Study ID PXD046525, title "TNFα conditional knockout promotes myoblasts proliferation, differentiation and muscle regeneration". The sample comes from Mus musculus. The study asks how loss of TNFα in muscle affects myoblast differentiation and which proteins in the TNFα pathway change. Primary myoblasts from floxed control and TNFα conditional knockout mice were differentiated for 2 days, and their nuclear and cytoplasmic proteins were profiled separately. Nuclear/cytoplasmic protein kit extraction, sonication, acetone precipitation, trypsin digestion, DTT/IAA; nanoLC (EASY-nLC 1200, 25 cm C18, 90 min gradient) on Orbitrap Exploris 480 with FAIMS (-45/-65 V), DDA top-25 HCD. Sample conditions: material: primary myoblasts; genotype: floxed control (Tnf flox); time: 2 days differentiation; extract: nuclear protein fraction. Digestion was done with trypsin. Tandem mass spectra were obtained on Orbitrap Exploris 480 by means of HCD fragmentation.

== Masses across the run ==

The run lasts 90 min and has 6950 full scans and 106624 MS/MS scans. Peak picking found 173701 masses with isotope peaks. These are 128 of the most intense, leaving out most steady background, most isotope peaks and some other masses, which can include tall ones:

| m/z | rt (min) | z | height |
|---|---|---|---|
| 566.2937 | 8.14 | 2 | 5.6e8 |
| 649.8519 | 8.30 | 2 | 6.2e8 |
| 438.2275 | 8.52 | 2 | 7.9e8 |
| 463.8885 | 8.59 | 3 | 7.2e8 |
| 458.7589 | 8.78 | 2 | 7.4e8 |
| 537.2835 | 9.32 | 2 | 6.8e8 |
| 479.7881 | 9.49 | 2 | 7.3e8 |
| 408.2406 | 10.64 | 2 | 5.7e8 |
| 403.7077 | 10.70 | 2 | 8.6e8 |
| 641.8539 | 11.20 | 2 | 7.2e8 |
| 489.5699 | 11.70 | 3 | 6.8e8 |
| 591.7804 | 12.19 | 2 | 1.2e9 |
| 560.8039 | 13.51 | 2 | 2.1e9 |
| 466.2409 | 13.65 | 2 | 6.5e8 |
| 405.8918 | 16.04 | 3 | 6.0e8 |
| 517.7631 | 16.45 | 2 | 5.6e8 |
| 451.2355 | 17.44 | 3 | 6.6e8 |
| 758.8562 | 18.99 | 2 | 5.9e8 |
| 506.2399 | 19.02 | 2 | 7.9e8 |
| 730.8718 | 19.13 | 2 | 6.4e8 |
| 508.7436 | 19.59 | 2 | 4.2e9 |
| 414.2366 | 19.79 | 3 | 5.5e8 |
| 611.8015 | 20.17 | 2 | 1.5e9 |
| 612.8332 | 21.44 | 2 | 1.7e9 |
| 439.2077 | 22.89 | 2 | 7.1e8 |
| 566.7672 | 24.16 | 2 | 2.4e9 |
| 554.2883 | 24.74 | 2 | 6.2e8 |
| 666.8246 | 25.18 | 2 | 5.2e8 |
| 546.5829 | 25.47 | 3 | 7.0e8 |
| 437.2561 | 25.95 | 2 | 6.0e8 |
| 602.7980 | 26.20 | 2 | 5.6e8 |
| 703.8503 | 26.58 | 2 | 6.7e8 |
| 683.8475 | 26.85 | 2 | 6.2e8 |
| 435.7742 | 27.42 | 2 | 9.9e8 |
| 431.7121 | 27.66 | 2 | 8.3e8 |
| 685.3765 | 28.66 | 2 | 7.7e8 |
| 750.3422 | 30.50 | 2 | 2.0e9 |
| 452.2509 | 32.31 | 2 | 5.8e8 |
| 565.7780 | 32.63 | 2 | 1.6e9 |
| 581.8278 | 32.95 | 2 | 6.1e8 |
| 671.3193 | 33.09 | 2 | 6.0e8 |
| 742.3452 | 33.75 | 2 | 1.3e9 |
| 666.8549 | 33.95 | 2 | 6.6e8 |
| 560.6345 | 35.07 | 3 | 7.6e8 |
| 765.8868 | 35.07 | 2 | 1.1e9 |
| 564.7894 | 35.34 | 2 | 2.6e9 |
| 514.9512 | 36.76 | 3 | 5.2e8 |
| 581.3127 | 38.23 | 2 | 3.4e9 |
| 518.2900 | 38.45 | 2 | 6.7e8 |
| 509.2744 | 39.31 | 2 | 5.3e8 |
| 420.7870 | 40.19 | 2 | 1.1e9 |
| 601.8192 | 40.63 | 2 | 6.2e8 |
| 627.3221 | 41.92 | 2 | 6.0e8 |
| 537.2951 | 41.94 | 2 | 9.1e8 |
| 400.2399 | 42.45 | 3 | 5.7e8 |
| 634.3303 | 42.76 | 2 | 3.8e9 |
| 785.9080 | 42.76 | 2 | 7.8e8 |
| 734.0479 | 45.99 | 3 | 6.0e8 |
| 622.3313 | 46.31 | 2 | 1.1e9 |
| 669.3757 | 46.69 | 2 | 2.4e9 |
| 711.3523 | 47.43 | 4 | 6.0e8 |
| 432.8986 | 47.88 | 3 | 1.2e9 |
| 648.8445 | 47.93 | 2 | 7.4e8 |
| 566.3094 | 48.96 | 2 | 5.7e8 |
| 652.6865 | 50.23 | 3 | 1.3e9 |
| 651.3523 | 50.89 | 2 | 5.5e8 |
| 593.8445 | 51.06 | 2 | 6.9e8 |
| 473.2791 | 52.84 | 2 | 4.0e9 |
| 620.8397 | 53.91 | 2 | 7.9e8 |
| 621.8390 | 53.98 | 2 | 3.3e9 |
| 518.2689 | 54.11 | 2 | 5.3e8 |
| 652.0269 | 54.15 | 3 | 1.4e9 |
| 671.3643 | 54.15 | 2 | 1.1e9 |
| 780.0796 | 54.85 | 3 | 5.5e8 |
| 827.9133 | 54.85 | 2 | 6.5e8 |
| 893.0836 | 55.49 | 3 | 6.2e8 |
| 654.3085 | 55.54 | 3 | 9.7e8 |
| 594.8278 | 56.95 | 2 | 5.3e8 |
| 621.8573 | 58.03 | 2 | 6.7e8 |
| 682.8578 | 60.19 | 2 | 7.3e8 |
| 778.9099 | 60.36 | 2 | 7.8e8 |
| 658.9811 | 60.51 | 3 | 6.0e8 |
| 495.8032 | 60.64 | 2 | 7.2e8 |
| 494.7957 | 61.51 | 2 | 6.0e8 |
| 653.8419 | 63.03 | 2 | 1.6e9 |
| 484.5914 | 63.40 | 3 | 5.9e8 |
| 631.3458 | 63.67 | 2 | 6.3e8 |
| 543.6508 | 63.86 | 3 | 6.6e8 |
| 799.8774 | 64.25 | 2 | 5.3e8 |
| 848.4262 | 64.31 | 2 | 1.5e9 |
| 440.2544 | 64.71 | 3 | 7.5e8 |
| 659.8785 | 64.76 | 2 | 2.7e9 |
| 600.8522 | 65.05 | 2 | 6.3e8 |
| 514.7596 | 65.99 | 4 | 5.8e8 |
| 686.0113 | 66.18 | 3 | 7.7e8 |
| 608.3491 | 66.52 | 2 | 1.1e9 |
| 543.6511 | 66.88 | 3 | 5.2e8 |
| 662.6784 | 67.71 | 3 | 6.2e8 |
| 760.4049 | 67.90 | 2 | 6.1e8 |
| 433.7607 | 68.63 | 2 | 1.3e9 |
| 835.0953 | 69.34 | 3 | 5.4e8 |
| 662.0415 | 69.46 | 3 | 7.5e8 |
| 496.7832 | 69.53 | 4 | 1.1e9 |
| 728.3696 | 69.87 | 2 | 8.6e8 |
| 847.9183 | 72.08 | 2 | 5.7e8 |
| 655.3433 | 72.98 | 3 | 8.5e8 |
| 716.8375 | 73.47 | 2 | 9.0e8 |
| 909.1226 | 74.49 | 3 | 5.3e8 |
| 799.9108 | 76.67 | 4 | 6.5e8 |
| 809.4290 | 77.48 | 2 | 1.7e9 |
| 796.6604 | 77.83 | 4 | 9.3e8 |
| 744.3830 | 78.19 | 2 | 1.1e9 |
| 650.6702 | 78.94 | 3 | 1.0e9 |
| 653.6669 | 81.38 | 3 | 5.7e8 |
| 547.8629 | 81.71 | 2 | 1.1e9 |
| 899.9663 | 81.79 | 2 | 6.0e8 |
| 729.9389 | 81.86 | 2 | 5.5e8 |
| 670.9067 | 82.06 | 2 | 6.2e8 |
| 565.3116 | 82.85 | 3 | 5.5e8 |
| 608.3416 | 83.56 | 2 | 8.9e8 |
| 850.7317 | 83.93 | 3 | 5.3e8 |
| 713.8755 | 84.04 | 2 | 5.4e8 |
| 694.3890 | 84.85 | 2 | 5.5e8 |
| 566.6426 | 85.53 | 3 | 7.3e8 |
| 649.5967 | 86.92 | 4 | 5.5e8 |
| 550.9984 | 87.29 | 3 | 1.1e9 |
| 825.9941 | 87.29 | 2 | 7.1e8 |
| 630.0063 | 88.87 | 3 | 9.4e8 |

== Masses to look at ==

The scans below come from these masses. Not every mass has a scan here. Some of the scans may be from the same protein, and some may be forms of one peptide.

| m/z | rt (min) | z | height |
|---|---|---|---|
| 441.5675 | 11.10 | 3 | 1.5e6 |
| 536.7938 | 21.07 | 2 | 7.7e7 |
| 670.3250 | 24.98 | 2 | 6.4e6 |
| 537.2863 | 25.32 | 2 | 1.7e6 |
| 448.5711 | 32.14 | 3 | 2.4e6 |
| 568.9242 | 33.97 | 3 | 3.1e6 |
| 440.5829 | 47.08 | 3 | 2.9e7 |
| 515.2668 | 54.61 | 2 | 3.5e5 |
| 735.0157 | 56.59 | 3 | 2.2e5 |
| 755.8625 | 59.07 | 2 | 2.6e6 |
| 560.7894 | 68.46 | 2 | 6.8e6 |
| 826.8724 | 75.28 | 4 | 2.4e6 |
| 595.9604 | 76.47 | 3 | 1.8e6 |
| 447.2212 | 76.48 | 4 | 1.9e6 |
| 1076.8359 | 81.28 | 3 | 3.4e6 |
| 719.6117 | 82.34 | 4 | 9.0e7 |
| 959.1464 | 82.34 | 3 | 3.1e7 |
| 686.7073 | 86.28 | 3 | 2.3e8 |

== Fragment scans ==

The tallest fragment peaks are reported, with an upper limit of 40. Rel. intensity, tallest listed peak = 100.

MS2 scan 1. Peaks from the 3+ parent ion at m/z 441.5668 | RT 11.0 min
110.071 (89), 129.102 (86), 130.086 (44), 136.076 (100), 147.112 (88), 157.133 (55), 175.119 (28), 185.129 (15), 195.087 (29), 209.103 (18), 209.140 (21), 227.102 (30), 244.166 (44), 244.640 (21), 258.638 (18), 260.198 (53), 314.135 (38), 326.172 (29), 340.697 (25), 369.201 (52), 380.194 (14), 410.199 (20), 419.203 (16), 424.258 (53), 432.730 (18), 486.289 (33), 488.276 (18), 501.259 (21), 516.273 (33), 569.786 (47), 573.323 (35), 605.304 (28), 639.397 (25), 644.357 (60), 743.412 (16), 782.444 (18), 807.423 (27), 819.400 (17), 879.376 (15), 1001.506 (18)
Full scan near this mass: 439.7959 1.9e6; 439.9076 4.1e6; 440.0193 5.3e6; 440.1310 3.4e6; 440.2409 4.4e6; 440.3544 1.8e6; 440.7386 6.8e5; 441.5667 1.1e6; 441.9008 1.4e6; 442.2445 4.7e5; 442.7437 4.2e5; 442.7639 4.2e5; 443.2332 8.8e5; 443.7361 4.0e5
Top hit: LAHGHYASPEIK, 0.99
Source protein: Spectrin alpha chain, non-erythrocytic 1 (Sptan1, P16546)
Peak labels: {"immonium Y": 136.076, "immonium H": 110.071, "y1": 147.112, "y1-H2O": 129.102, "y6": 644.357, "a2": 157.133, "y2": 260.198, "y10 2+": 569.786, "y1-NH3": 130.086, "internal SPE": 314.135, "y5": 573.323, "y4": 486.289, "b5": 516.273, "internal PE": 227.102, "internal HG": 195.087, "y11 2+": 605.304, "y7": 807.423, "y9 2+": 501.259, "b8-H2O 2+": 410.199, "b5 2+": 258.638, "internal AH": 209.103, "a5": 488.276, "y9": 1001.506, "b8-H2O": 819.400, "b8 2+": 419.203, "b2": 185.129, "y10 3+": 380.194}

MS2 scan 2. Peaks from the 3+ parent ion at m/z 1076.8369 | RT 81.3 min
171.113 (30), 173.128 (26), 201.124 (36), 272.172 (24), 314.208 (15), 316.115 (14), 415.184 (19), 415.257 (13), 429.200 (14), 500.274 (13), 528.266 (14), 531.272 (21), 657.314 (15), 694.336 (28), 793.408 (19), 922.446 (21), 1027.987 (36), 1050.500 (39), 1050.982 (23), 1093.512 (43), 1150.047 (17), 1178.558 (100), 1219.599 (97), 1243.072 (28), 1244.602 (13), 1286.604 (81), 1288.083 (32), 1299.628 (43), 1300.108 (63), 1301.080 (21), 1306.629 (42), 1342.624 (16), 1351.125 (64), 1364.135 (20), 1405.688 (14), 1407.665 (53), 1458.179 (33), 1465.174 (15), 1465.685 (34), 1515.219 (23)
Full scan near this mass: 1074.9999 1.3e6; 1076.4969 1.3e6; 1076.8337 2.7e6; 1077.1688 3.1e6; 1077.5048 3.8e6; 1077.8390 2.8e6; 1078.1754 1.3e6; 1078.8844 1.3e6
Top hit: VAEDLESEGLMAEEVQAVQQQEVYGAMPR and a sodium ion in place of a proton (+21.982 Da), position not fixed by the fragments, 0.90
Source protein: Spectrin alpha chain, non-erythrocytic 1 (Sptan1, P16546)
Peak labels: {"y10": 1178.558, "y23 2+": 1286.604, "y24 2+": 1351.125, "y25 2+": 1407.665, "y19 2+": 1093.512, "y11": 1306.629, "y9": 1050.500, "y18 2+": 1027.987, "y26 2+ isotope": 1465.685, "b2": 171.113, "y6": 694.336, "y22 2+": 1243.072, "y2": 272.172, "y8": 922.446, "y5": 531.272, "b4": 415.184, "y7": 793.408, "y20 2+": 1150.047, "y24-NH3 2+": 1342.624, "y26 2+": 1465.174, "b6": 657.314, "internal AED": 316.115, "b5": 528.266, "internal AEDL": 429.200, "y12": 1405.688, "a5": 500.274}

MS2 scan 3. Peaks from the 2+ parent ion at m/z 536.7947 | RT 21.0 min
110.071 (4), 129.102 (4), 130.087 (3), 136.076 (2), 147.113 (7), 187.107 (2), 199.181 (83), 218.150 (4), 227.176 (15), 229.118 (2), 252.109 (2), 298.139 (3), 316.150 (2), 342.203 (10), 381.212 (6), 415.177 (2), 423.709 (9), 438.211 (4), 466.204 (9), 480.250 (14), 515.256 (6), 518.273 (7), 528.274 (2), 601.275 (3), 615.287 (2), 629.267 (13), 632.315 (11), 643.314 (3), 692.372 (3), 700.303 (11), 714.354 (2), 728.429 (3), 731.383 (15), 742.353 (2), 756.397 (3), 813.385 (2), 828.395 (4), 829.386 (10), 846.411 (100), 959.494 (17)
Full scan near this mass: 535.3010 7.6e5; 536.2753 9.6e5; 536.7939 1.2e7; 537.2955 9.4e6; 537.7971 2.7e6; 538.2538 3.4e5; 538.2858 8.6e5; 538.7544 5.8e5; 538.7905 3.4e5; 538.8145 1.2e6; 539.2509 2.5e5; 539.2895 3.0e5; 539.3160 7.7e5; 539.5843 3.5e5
Top hit: LIDVNHYAK, 0.99
Source protein: Spectrin alpha chain, non-erythrocytic 1 (Sptan1, P16546)
Peak labels: {"y7": 846.411, "a2": 199.181, "y8": 959.494, "b2": 227.176, "y6": 731.383, "y8 2+": 480.250, "y5": 632.315, "y7-NH3": 829.386, "b3": 342.203, "y7 2+": 423.709, "internal DVNH": 466.204, "y1": 147.113, "y4": 518.273, "y3": 381.212, "y2": 218.150, "y1-H2O": 129.102, "y7-H2O": 828.395, "immonium H": 110.071, "y1-NH3": 130.087, "b6": 692.372, "internal ID": 229.118, "y5-NH3": 615.287, "immonium Y": 136.076, "precursor-NH3 2+": 528.274, "y6-NH3": 714.354, "internal NH": 252.109}
Probable co-eluting peptide: DSLIQPQDR [z=2] - b3 316.150, y4 515.256, y5 643.314, y6 756.397

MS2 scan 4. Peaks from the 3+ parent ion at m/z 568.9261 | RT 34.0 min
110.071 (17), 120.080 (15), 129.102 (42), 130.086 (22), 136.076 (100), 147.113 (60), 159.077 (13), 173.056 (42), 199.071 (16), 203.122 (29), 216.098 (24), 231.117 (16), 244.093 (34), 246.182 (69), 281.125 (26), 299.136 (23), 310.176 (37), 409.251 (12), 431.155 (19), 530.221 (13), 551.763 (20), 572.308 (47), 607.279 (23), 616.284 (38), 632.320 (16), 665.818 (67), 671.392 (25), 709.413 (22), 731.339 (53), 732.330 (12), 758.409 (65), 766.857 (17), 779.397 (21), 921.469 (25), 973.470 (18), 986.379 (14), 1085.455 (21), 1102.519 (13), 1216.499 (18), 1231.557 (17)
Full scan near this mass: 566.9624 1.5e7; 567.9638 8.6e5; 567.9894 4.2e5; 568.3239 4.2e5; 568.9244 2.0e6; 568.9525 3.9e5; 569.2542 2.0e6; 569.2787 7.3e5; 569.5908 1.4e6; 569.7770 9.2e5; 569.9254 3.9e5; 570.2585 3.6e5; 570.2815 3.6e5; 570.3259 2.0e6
Top hit: GN[Deamidated]AMVEEGHFAAEDVK, 0.98
Source protein: Spectrin alpha chain, non-erythrocytic 1 (Sptan1, P16546)
Peak labels: {"y2": 246.182, "y12 2+": 665.818, "y1": 147.113, "y13 2+": 731.339, "b2": 173.056, "y1-H2O": 129.102, "y11 2+": 616.284, "b3": 244.093, "internal MV-CO": 203.122, "a3": 216.098, "y11-H2O 2+": 607.279, "y1-NH3": 130.086, "y7": 779.397, "y10 2+": 551.763, "y9": 973.470, "immonium H": 110.071, "y11": 1231.557, "y14 2+": 766.857, "internal MV": 231.117, "y6": 632.320, "immonium F": 120.080, "y10": 1102.519}

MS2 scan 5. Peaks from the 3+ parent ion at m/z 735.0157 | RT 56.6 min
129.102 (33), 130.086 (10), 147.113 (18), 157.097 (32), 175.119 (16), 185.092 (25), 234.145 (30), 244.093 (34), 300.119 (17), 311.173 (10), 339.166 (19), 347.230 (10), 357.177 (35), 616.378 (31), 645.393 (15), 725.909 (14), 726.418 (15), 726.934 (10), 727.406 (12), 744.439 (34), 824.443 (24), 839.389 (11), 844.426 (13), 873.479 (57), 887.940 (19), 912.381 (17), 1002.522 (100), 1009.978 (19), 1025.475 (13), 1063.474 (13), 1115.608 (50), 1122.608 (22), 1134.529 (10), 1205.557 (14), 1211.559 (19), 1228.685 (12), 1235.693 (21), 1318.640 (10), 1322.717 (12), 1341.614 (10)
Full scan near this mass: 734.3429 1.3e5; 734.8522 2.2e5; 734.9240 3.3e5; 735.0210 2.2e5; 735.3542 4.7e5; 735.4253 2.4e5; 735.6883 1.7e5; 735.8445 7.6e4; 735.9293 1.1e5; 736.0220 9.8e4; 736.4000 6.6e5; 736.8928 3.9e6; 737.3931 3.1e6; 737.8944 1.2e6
Top hit: [Delta:H(2)C(2)]-SADESGQALLAASHYASDEVR, 0.75
Source protein: Spectrin alpha chain, non-erythrocytic 1 (Sptan1, P16546), if the peptide is right
Peak labels: {"a2": 157.097, "b2": 185.092, "y19 2+": 1009.978, "y17 2+": 887.940, "b3": 300.119, "y1": 175.119, "y11": 1205.557, "y9": 1063.474, "y16 2+": 844.426, "y7": 839.389, "y12": 1318.640, "y10": 1134.529}

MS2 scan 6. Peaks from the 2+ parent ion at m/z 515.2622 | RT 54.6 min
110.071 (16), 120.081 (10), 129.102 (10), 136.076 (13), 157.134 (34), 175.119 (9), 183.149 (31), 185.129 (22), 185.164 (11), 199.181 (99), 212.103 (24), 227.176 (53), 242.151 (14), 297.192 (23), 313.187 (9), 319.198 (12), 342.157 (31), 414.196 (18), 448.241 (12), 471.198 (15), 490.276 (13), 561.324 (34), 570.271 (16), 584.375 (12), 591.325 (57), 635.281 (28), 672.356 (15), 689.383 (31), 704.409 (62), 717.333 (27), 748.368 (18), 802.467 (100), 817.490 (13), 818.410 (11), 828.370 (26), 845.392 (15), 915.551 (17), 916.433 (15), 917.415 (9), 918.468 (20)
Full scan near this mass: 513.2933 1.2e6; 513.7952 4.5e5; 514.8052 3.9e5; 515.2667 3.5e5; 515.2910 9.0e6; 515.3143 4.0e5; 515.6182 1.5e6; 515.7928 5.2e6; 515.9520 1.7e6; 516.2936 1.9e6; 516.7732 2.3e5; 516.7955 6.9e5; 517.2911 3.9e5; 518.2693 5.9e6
Top hit: LAQFVEHW, 0.99
Source protein: Spectrin alpha chain, non-erythrocytic 1 (Sptan1, P16546)
Peak labels: {"a2": 157.134, "y2": 342.157, "y5": 717.333, "y6-NH3": 828.370, "b2": 185.129, "y6-H2O 2+": 414.196, "y4": 570.271, "immonium H": 110.071, "y3": 471.198, "y7": 916.433, "y6": 845.392, "immonium F": 120.081, "b3": 313.187}

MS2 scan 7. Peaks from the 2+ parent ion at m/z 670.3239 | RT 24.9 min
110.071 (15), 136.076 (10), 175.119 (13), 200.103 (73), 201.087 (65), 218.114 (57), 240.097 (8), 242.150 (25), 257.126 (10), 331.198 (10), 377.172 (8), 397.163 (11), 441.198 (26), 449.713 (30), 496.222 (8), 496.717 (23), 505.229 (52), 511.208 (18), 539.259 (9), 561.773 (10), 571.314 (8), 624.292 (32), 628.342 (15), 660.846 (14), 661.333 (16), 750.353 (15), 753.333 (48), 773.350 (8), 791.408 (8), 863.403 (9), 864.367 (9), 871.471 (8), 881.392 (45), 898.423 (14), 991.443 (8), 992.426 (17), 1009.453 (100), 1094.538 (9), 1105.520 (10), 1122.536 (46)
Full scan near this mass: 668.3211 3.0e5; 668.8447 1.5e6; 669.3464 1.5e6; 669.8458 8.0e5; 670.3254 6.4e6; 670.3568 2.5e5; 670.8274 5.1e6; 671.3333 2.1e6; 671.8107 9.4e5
Top hit: MQHNLEQQIQA, 0.99
Source protein: Spectrin alpha chain, non-erythrocytic 1 (Sptan1, P16546) (or a close relative)
Peak labels: {"b8": 1009.453, "y2-H2O": 200.103, "y2-NH3": 201.087, "y2": 218.114, "b8 2+": 505.229, "b6": 753.333, "b9": 1122.536, "b7": 881.392, "b5": 624.292, "b7 2+": 441.198, "internal QI": 242.150, "b8-NH3 2+": 496.717, "b4": 511.208, "b8-NH3": 992.426, "immonium H": 110.071, "b3": 397.163, "y3": 331.198, "b9 2+": 561.773, "internal QQ": 257.126, "b7-NH3": 864.367, "a9": 1094.538, "b8-H2O 2+": 496.222, "b6 2+": 377.172, "b8-H2O": 991.443}

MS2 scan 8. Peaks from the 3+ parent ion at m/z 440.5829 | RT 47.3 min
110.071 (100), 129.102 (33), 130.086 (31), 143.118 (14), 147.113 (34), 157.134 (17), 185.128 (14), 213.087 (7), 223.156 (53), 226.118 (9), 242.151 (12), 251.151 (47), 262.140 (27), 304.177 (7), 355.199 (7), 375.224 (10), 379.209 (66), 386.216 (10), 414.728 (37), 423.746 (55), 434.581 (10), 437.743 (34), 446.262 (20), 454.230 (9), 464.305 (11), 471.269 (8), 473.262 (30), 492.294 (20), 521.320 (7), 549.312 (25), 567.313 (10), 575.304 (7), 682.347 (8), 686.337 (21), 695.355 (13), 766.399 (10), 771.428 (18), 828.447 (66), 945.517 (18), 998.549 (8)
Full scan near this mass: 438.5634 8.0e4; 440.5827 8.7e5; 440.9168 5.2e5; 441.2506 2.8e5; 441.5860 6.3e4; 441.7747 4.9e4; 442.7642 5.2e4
Top hit: KFREELAALDK, 0.90
Source protein: Polyunsaturated fatty acid lipoxygenase ALOX15 (Alox15, P39654)
Peak labels: {"b7 2+": 437.743, "y1": 147.113, "y1-H2O": 129.102, "y1-NH3": 130.086, "b8 2+": 473.262, "y2": 262.140, "y4": 446.262, "b8": 945.517, "precursor-H2O 3+": 434.581, "y3": 375.224}

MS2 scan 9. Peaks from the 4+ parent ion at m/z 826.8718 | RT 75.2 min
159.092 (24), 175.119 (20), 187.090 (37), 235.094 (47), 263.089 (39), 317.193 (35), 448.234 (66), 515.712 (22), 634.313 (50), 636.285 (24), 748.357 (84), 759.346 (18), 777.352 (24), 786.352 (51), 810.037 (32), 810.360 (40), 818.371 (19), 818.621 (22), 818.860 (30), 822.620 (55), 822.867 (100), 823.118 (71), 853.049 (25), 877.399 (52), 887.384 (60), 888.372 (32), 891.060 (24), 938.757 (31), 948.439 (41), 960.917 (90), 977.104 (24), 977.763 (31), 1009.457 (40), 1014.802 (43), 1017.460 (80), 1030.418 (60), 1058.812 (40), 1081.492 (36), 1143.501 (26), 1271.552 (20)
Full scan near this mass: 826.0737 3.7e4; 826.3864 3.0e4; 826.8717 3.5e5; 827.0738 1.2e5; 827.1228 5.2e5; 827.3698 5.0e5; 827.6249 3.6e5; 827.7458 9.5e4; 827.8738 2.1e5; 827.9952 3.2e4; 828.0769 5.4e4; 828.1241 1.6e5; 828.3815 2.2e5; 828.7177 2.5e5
Top hit: MMLDHC[Carbamidomethyl]LELQLFHRDC[Carbamidomethyl]EQAENWMAAR, 0.99
Source protein: Spectrin alpha chain, non-erythrocytic 1 (Sptan1, P16546)
Peak labels: {"precursor-NH3 4+ isotope": 822.867, "y15 2+": 960.917, "y6": 748.357, "y16 2+": 1017.460, "precursor-NH3 4+ 2nd isotope": 823.118, "y4": 448.234, "y14 2+": 887.384, "b8": 1030.418, "precursor-NH3 4+": 822.620, "y7": 877.399, "b18 3+": 786.352, "y5": 634.313, "a2": 235.094, "y24 3+": 1014.802, "y8": 948.439, "b2": 263.089, "y17 2+": 1081.492, "y3": 317.193, "b19 3+": 810.037, "y22 3+": 938.757, "y13 2+": 818.860, "b9": 1143.501, "b20 3+": 853.049, "immonium W": 159.092, "y23 3+": 977.104, "b21 3+": 891.060, "b10 2+": 636.285, "b8 2+": 515.712, "y1": 175.119, "b10": 1271.552}

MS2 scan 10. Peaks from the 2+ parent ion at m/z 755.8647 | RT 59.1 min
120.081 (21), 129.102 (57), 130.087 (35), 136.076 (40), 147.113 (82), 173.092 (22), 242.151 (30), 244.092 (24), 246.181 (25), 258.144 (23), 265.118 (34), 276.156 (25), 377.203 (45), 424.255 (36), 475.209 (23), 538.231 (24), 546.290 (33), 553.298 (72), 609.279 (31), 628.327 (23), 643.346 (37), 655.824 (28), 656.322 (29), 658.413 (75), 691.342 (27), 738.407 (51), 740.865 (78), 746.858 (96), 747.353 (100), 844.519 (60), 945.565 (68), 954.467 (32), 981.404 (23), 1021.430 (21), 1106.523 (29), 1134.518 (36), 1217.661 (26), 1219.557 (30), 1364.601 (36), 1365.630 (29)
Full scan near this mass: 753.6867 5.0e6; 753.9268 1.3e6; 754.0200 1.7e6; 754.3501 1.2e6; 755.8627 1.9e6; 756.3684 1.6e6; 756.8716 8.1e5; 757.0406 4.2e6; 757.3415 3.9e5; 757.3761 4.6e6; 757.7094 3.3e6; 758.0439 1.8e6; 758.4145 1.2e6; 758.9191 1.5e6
Top hit: EANELQQWITEK and a sodium ion in place of a proton (+21.982 Da), position not fixed by the fragments, 0.90
Source protein: Spectrin alpha chain, non-erythrocytic 1 (Sptan1, P16546)
Peak labels: {"precursor-NH3 2+": 747.353, "precursor-H2O 2+": 746.858, "y1": 147.113, "y1-H2O": 129.102, "y3": 377.203, "b11": 1364.601, "b9": 1134.518, "y1-NH3": 130.087, "a9": 1106.523, "y10 2+ isotope": 656.322, "y10 2+": 655.824, "y11 2+": 691.342, "y2": 276.156, "y2-H2O": 258.144, "a2": 173.092, "b8": 1021.430}

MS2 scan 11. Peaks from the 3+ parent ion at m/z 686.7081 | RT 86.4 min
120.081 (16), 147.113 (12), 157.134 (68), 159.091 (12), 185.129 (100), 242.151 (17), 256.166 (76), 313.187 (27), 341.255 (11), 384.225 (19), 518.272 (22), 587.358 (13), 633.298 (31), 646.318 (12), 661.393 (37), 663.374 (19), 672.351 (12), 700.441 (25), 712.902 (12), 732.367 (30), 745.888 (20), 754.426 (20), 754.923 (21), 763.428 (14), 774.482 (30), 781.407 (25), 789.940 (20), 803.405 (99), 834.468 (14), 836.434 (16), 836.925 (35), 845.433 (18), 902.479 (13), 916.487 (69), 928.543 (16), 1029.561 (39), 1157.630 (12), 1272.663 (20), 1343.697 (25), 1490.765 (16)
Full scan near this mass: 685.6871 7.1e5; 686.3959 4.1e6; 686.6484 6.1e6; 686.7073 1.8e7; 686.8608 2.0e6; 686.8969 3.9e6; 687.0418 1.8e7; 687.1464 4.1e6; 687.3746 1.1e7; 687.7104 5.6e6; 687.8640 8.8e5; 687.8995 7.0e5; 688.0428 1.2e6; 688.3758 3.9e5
Top hit: IAALQAFADQLIAVDHYAK, 0.99
Source protein: Spectrin alpha chain, non-erythrocytic 1 (Sptan1, P16546)
Peak labels: {"b2": 185.129, "y7": 803.405, "b3": 256.166, "y8": 916.487, "a2": 157.134, "precursor 2+": 1029.561, "y15-NH3 2+": 836.925, "y5": 633.298, "y6": 732.367, "internal ALQ": 313.187, "y14 2+": 781.407, "y12": 1343.697, "y4": 518.272, "y11": 1272.663, "y13 2+": 745.888, "internal AALQ": 384.225, "y15 2+": 845.433, "internal LQ": 242.151, "immonium F": 120.081, "y13": 1490.765, "y15-H2O 2+": 836.434, "y1": 147.113, "y10": 1157.630, "y12 2+": 672.351}

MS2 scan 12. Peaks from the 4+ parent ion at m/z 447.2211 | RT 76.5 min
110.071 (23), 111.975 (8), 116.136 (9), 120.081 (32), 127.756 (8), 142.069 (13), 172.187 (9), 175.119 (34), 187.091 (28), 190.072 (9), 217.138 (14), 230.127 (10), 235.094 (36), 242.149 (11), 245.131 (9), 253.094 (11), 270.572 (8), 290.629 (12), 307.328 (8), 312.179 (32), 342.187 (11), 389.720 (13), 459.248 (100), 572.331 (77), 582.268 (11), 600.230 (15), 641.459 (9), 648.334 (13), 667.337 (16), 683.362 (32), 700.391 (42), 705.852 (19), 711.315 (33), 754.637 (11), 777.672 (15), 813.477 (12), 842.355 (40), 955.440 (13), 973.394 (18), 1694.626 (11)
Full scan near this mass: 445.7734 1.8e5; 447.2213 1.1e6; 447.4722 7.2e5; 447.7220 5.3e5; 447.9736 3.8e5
Top hit: MMLDHCLELQLFHR, 0.99
Source protein: Spectrin alpha chain, non-erythrocytic 1 (Sptan1, P16546)
Peak labels: {"y3": 459.248, "y4": 572.331, "y5": 700.391, "a2": 235.094, "y1": 175.119, "y2": 312.179, "immonium F": 120.081, "y5-NH3": 683.362, "immonium H": 110.071, "y11 2+": 705.852, "b8": 973.394, "internal ML-CO": 217.138, "y10 2+": 648.334, "y6": 813.477, "internal DH": 253.094, "y5-NH3 2+": 342.187, "internal LQ": 242.149, "y3 2+": 230.127, "internal ML": 245.131}

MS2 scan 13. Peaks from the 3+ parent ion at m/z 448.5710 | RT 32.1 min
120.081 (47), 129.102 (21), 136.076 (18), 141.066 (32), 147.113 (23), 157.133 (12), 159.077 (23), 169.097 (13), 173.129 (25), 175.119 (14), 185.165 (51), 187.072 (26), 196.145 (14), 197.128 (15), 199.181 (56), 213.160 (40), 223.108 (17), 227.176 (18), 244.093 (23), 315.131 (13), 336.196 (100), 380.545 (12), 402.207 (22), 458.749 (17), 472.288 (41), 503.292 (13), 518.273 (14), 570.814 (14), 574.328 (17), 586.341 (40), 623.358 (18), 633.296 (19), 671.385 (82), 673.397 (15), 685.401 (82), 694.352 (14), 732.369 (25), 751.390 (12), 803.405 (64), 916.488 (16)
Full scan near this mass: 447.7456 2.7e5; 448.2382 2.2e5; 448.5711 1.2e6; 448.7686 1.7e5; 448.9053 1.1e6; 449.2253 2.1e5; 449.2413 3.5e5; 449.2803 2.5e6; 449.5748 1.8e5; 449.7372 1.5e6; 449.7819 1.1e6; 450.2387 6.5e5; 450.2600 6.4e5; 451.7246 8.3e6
Compared with scan 11, this peptide measures about 714.41 Da lighter. Shared peaks include that scan's y1, y4, y5, y6, y7 and y8.
Top hit: ADQLIAVDHYAK, 0.99
Source protein: Spectrin alpha chain, non-erythrocytic 1 (Sptan1, P16546)
Peak labels: {"y7": 803.405, "b2": 187.072, "y6": 732.369, "y1": 147.113, "a2": 159.077, "y7 2+": 402.207, "y1-H2O": 129.102, "y5": 633.296, "immonium Y": 136.076, "y8 2+": 458.749, "y8": 916.488, "y4": 518.273, "b3": 315.131}

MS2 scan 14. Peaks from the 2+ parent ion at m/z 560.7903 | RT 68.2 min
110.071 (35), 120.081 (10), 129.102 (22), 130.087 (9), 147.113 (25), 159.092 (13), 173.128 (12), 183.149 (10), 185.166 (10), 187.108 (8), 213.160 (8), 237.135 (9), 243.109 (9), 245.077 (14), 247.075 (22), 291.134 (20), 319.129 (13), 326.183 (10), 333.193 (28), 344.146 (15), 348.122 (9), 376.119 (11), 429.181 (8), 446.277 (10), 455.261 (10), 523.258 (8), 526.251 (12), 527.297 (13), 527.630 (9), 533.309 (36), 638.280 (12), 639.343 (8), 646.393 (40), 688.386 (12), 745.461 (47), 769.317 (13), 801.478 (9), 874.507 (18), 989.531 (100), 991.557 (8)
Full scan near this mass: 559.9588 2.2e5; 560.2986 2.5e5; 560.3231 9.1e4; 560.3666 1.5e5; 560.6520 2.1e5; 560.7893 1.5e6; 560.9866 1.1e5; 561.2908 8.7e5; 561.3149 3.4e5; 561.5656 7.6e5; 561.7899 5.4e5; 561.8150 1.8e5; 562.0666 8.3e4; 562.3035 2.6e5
Top hit: MN[Deamidated]EVISLWK, 0.99
Source protein: Spectrin alpha chain, non-erythrocytic 1 (Sptan1, P16546)
Peak labels: {"y8": 989.531, "y6": 745.461, "y5": 646.393, "y4": 533.309, "y2": 333.193, "y1": 147.113, "b2": 247.075, "y1-H2O": 129.102, "y7": 874.507, "internal N[Deamidated]EV": 344.146, "internal N[Deamidated]E": 245.077, "immonium W": 159.092, "b3": 376.119, "internal VI-CO": 185.166, "y3": 446.277, "a3": 348.122, "y1-NH3": 130.087, "internal VI": 213.160}

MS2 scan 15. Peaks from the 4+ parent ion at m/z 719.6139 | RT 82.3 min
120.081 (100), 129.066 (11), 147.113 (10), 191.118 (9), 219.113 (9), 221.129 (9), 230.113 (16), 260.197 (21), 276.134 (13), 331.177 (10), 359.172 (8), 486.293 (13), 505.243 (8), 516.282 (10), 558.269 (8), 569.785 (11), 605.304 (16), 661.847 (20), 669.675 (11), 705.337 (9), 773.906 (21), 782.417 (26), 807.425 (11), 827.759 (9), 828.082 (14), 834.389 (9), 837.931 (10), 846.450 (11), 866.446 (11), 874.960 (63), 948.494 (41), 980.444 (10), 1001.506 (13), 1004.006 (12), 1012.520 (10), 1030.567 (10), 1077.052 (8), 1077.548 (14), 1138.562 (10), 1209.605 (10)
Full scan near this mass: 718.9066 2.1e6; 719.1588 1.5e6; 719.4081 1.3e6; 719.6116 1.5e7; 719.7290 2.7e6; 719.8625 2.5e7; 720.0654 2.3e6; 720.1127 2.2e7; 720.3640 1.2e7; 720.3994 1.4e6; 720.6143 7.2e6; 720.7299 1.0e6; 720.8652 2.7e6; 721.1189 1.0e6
Relative to scan 1, the neutral mass is about 1552.75 Da heavier. Recurring here: that scan's y1, y2, y4, y7, y9, y10 2+ and y11 2+.
Top hit: AGTFQAFEQFGQQLLAHGHYASPEIK, 0.99
Source protein: Spectrin alpha chain, non-erythrocytic 1 (Sptan1, P16546)
Peak labels: {"immonium F": 120.081, "y16 2+": 874.960, "y17 2+": 948.494, "y14 2+": 782.417, "y2": 260.197, "y14-NH3 2+": 773.906, "y12 2+": 661.847, "b3": 230.113, "y11 2+": 605.304, "y19 2+ isotope": 1077.548, "internal FQ": 276.134, "y4": 486.293, "y9": 1001.506, "y18-NH3 2+": 1004.006, "y15 2+": 846.450, "y10 2+": 569.785, "b2": 129.066, "y16-NH3 2+": 866.446, "y7": 807.425, "y18 2+": 1012.520, "y15-NH3 2+": 837.931, "b9": 980.444, "y11": 1209.605, "y1": 147.113, "y10": 1138.562, "internal AF-CO": 191.118, "internal AF": 219.113, "b7-H2O": 705.337, "b4-H2O": 359.172, "b6-H2O": 558.269, "y19 2+": 1077.052, "b5": 505.243}

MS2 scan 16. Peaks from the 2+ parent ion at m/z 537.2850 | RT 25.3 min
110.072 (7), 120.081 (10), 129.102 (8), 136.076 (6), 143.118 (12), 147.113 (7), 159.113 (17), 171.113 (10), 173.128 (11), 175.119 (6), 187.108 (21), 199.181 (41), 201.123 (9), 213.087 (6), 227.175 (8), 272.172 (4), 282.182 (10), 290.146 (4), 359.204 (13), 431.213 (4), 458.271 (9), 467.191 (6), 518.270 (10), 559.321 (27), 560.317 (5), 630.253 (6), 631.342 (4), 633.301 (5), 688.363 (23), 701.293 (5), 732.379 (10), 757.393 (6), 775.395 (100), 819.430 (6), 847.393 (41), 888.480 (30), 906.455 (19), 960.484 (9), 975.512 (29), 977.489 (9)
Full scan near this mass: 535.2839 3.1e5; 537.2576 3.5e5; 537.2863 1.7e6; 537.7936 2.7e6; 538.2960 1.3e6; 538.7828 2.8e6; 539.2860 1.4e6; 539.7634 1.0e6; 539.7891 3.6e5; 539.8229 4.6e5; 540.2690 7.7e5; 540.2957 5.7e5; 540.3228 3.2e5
Relative to scan 3, this peptide measures about 0.98 Da heavier. The peaks in common include scan 3's b2, y1 and y4. Moved by the same mass: that scan's y5 to 633.301, y6 to 732.379, y7 to 847.393, y8 to 960.484.
Top hit: LIDVN[Deamidated]HYAK, 0.98
Source protein: Spectrin alpha chain, non-erythrocytic 1 (Sptan1, P16546)
Peak labels: {"a2": 199.181, "y7": 847.393, "y6": 732.379, "y4": 518.270, "y2-NH3": 201.123, "y8": 960.484, "y1-H2O": 129.102, "b2": 227.175, "immonium H": 110.072, "y1": 147.113, "immonium Y": 136.076, "internal DVN[Deamidated]H": 467.191, "y5": 633.301}

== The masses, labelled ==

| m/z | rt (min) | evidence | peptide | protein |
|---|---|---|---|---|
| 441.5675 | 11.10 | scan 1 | LAHGHYASPEIK | Sptan1 |
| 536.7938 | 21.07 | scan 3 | LIDVNHYAK | Sptan1 |
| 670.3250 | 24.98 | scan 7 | MQHNLEQQIQA | Sptan1 (or a close relative) |
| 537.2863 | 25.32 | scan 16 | LIDVN[Deamidated]HYAK | Sptan1 |
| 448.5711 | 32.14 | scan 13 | ADQLIAVDHYAK | Sptan1 |
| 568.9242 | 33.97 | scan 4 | GN[Deamidated]AMVEEGHFAAEDVK | Sptan1 |
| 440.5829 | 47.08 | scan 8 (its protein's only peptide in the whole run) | KFREELAALDK | Alox15 (rests on one peptide) |
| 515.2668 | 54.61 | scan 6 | LAQFVEHW | Sptan1 |
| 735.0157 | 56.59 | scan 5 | [Delta:H(2)C(2)]-SADESGQALLAASHYASDEVR (uncertain) | Sptan1, if the peptide is right |
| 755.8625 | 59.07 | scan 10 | EANELQQWITEK and a sodium ion in place of a proton (+21.982 Da), position not fixed by the fragments | Sptan1 |
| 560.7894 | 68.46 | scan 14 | MN[Deamidated]EVISLWK | Sptan1 |
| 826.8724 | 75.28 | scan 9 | MMLDHC[Carbamidomethyl]LELQLFHRDC[Carbamidomethyl]EQAENWMAAR | Sptan1 |
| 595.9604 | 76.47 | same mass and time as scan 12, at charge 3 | MMLDHCLELQLFHR | Sptan1 |
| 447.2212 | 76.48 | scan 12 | MMLDHCLELQLFHR | Sptan1 |
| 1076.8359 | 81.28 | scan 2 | VAEDLESEGLMAEEVQAVQQQEVYGAMPR, carrying a sodium ion in place of a proton (+21.982 Da) at an undetermined site | Sptan1 |
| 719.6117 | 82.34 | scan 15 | AGTFQAFEQFGQQLLAHGHYASPEIK | Sptan1 |
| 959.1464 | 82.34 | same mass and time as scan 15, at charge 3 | AGTFQAFEQFGQQLLAHGHYASPEIK | Sptan1 |
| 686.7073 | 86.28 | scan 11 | IAALQAFADQLIAVDHYAK | Sptan1 |

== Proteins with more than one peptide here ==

- Scans 1, 2, 3, 4, 6, 7, 9, 10, 11, 12, 13, 14, 15 and 16: 13 peptides of Spectrin alpha chain, non-erythrocytic 1 (Sptan1, P16546). These scans cover residues 638-646, 653-661, 847-862, 1099-1110, 1153-1181, 1392-1417, 1439-1464, 1501-1519, 1845-1852 and 2304-2314 of its 2472 residues. 1 of the peptides could also come from a close relative. Scan 5 may belong here too.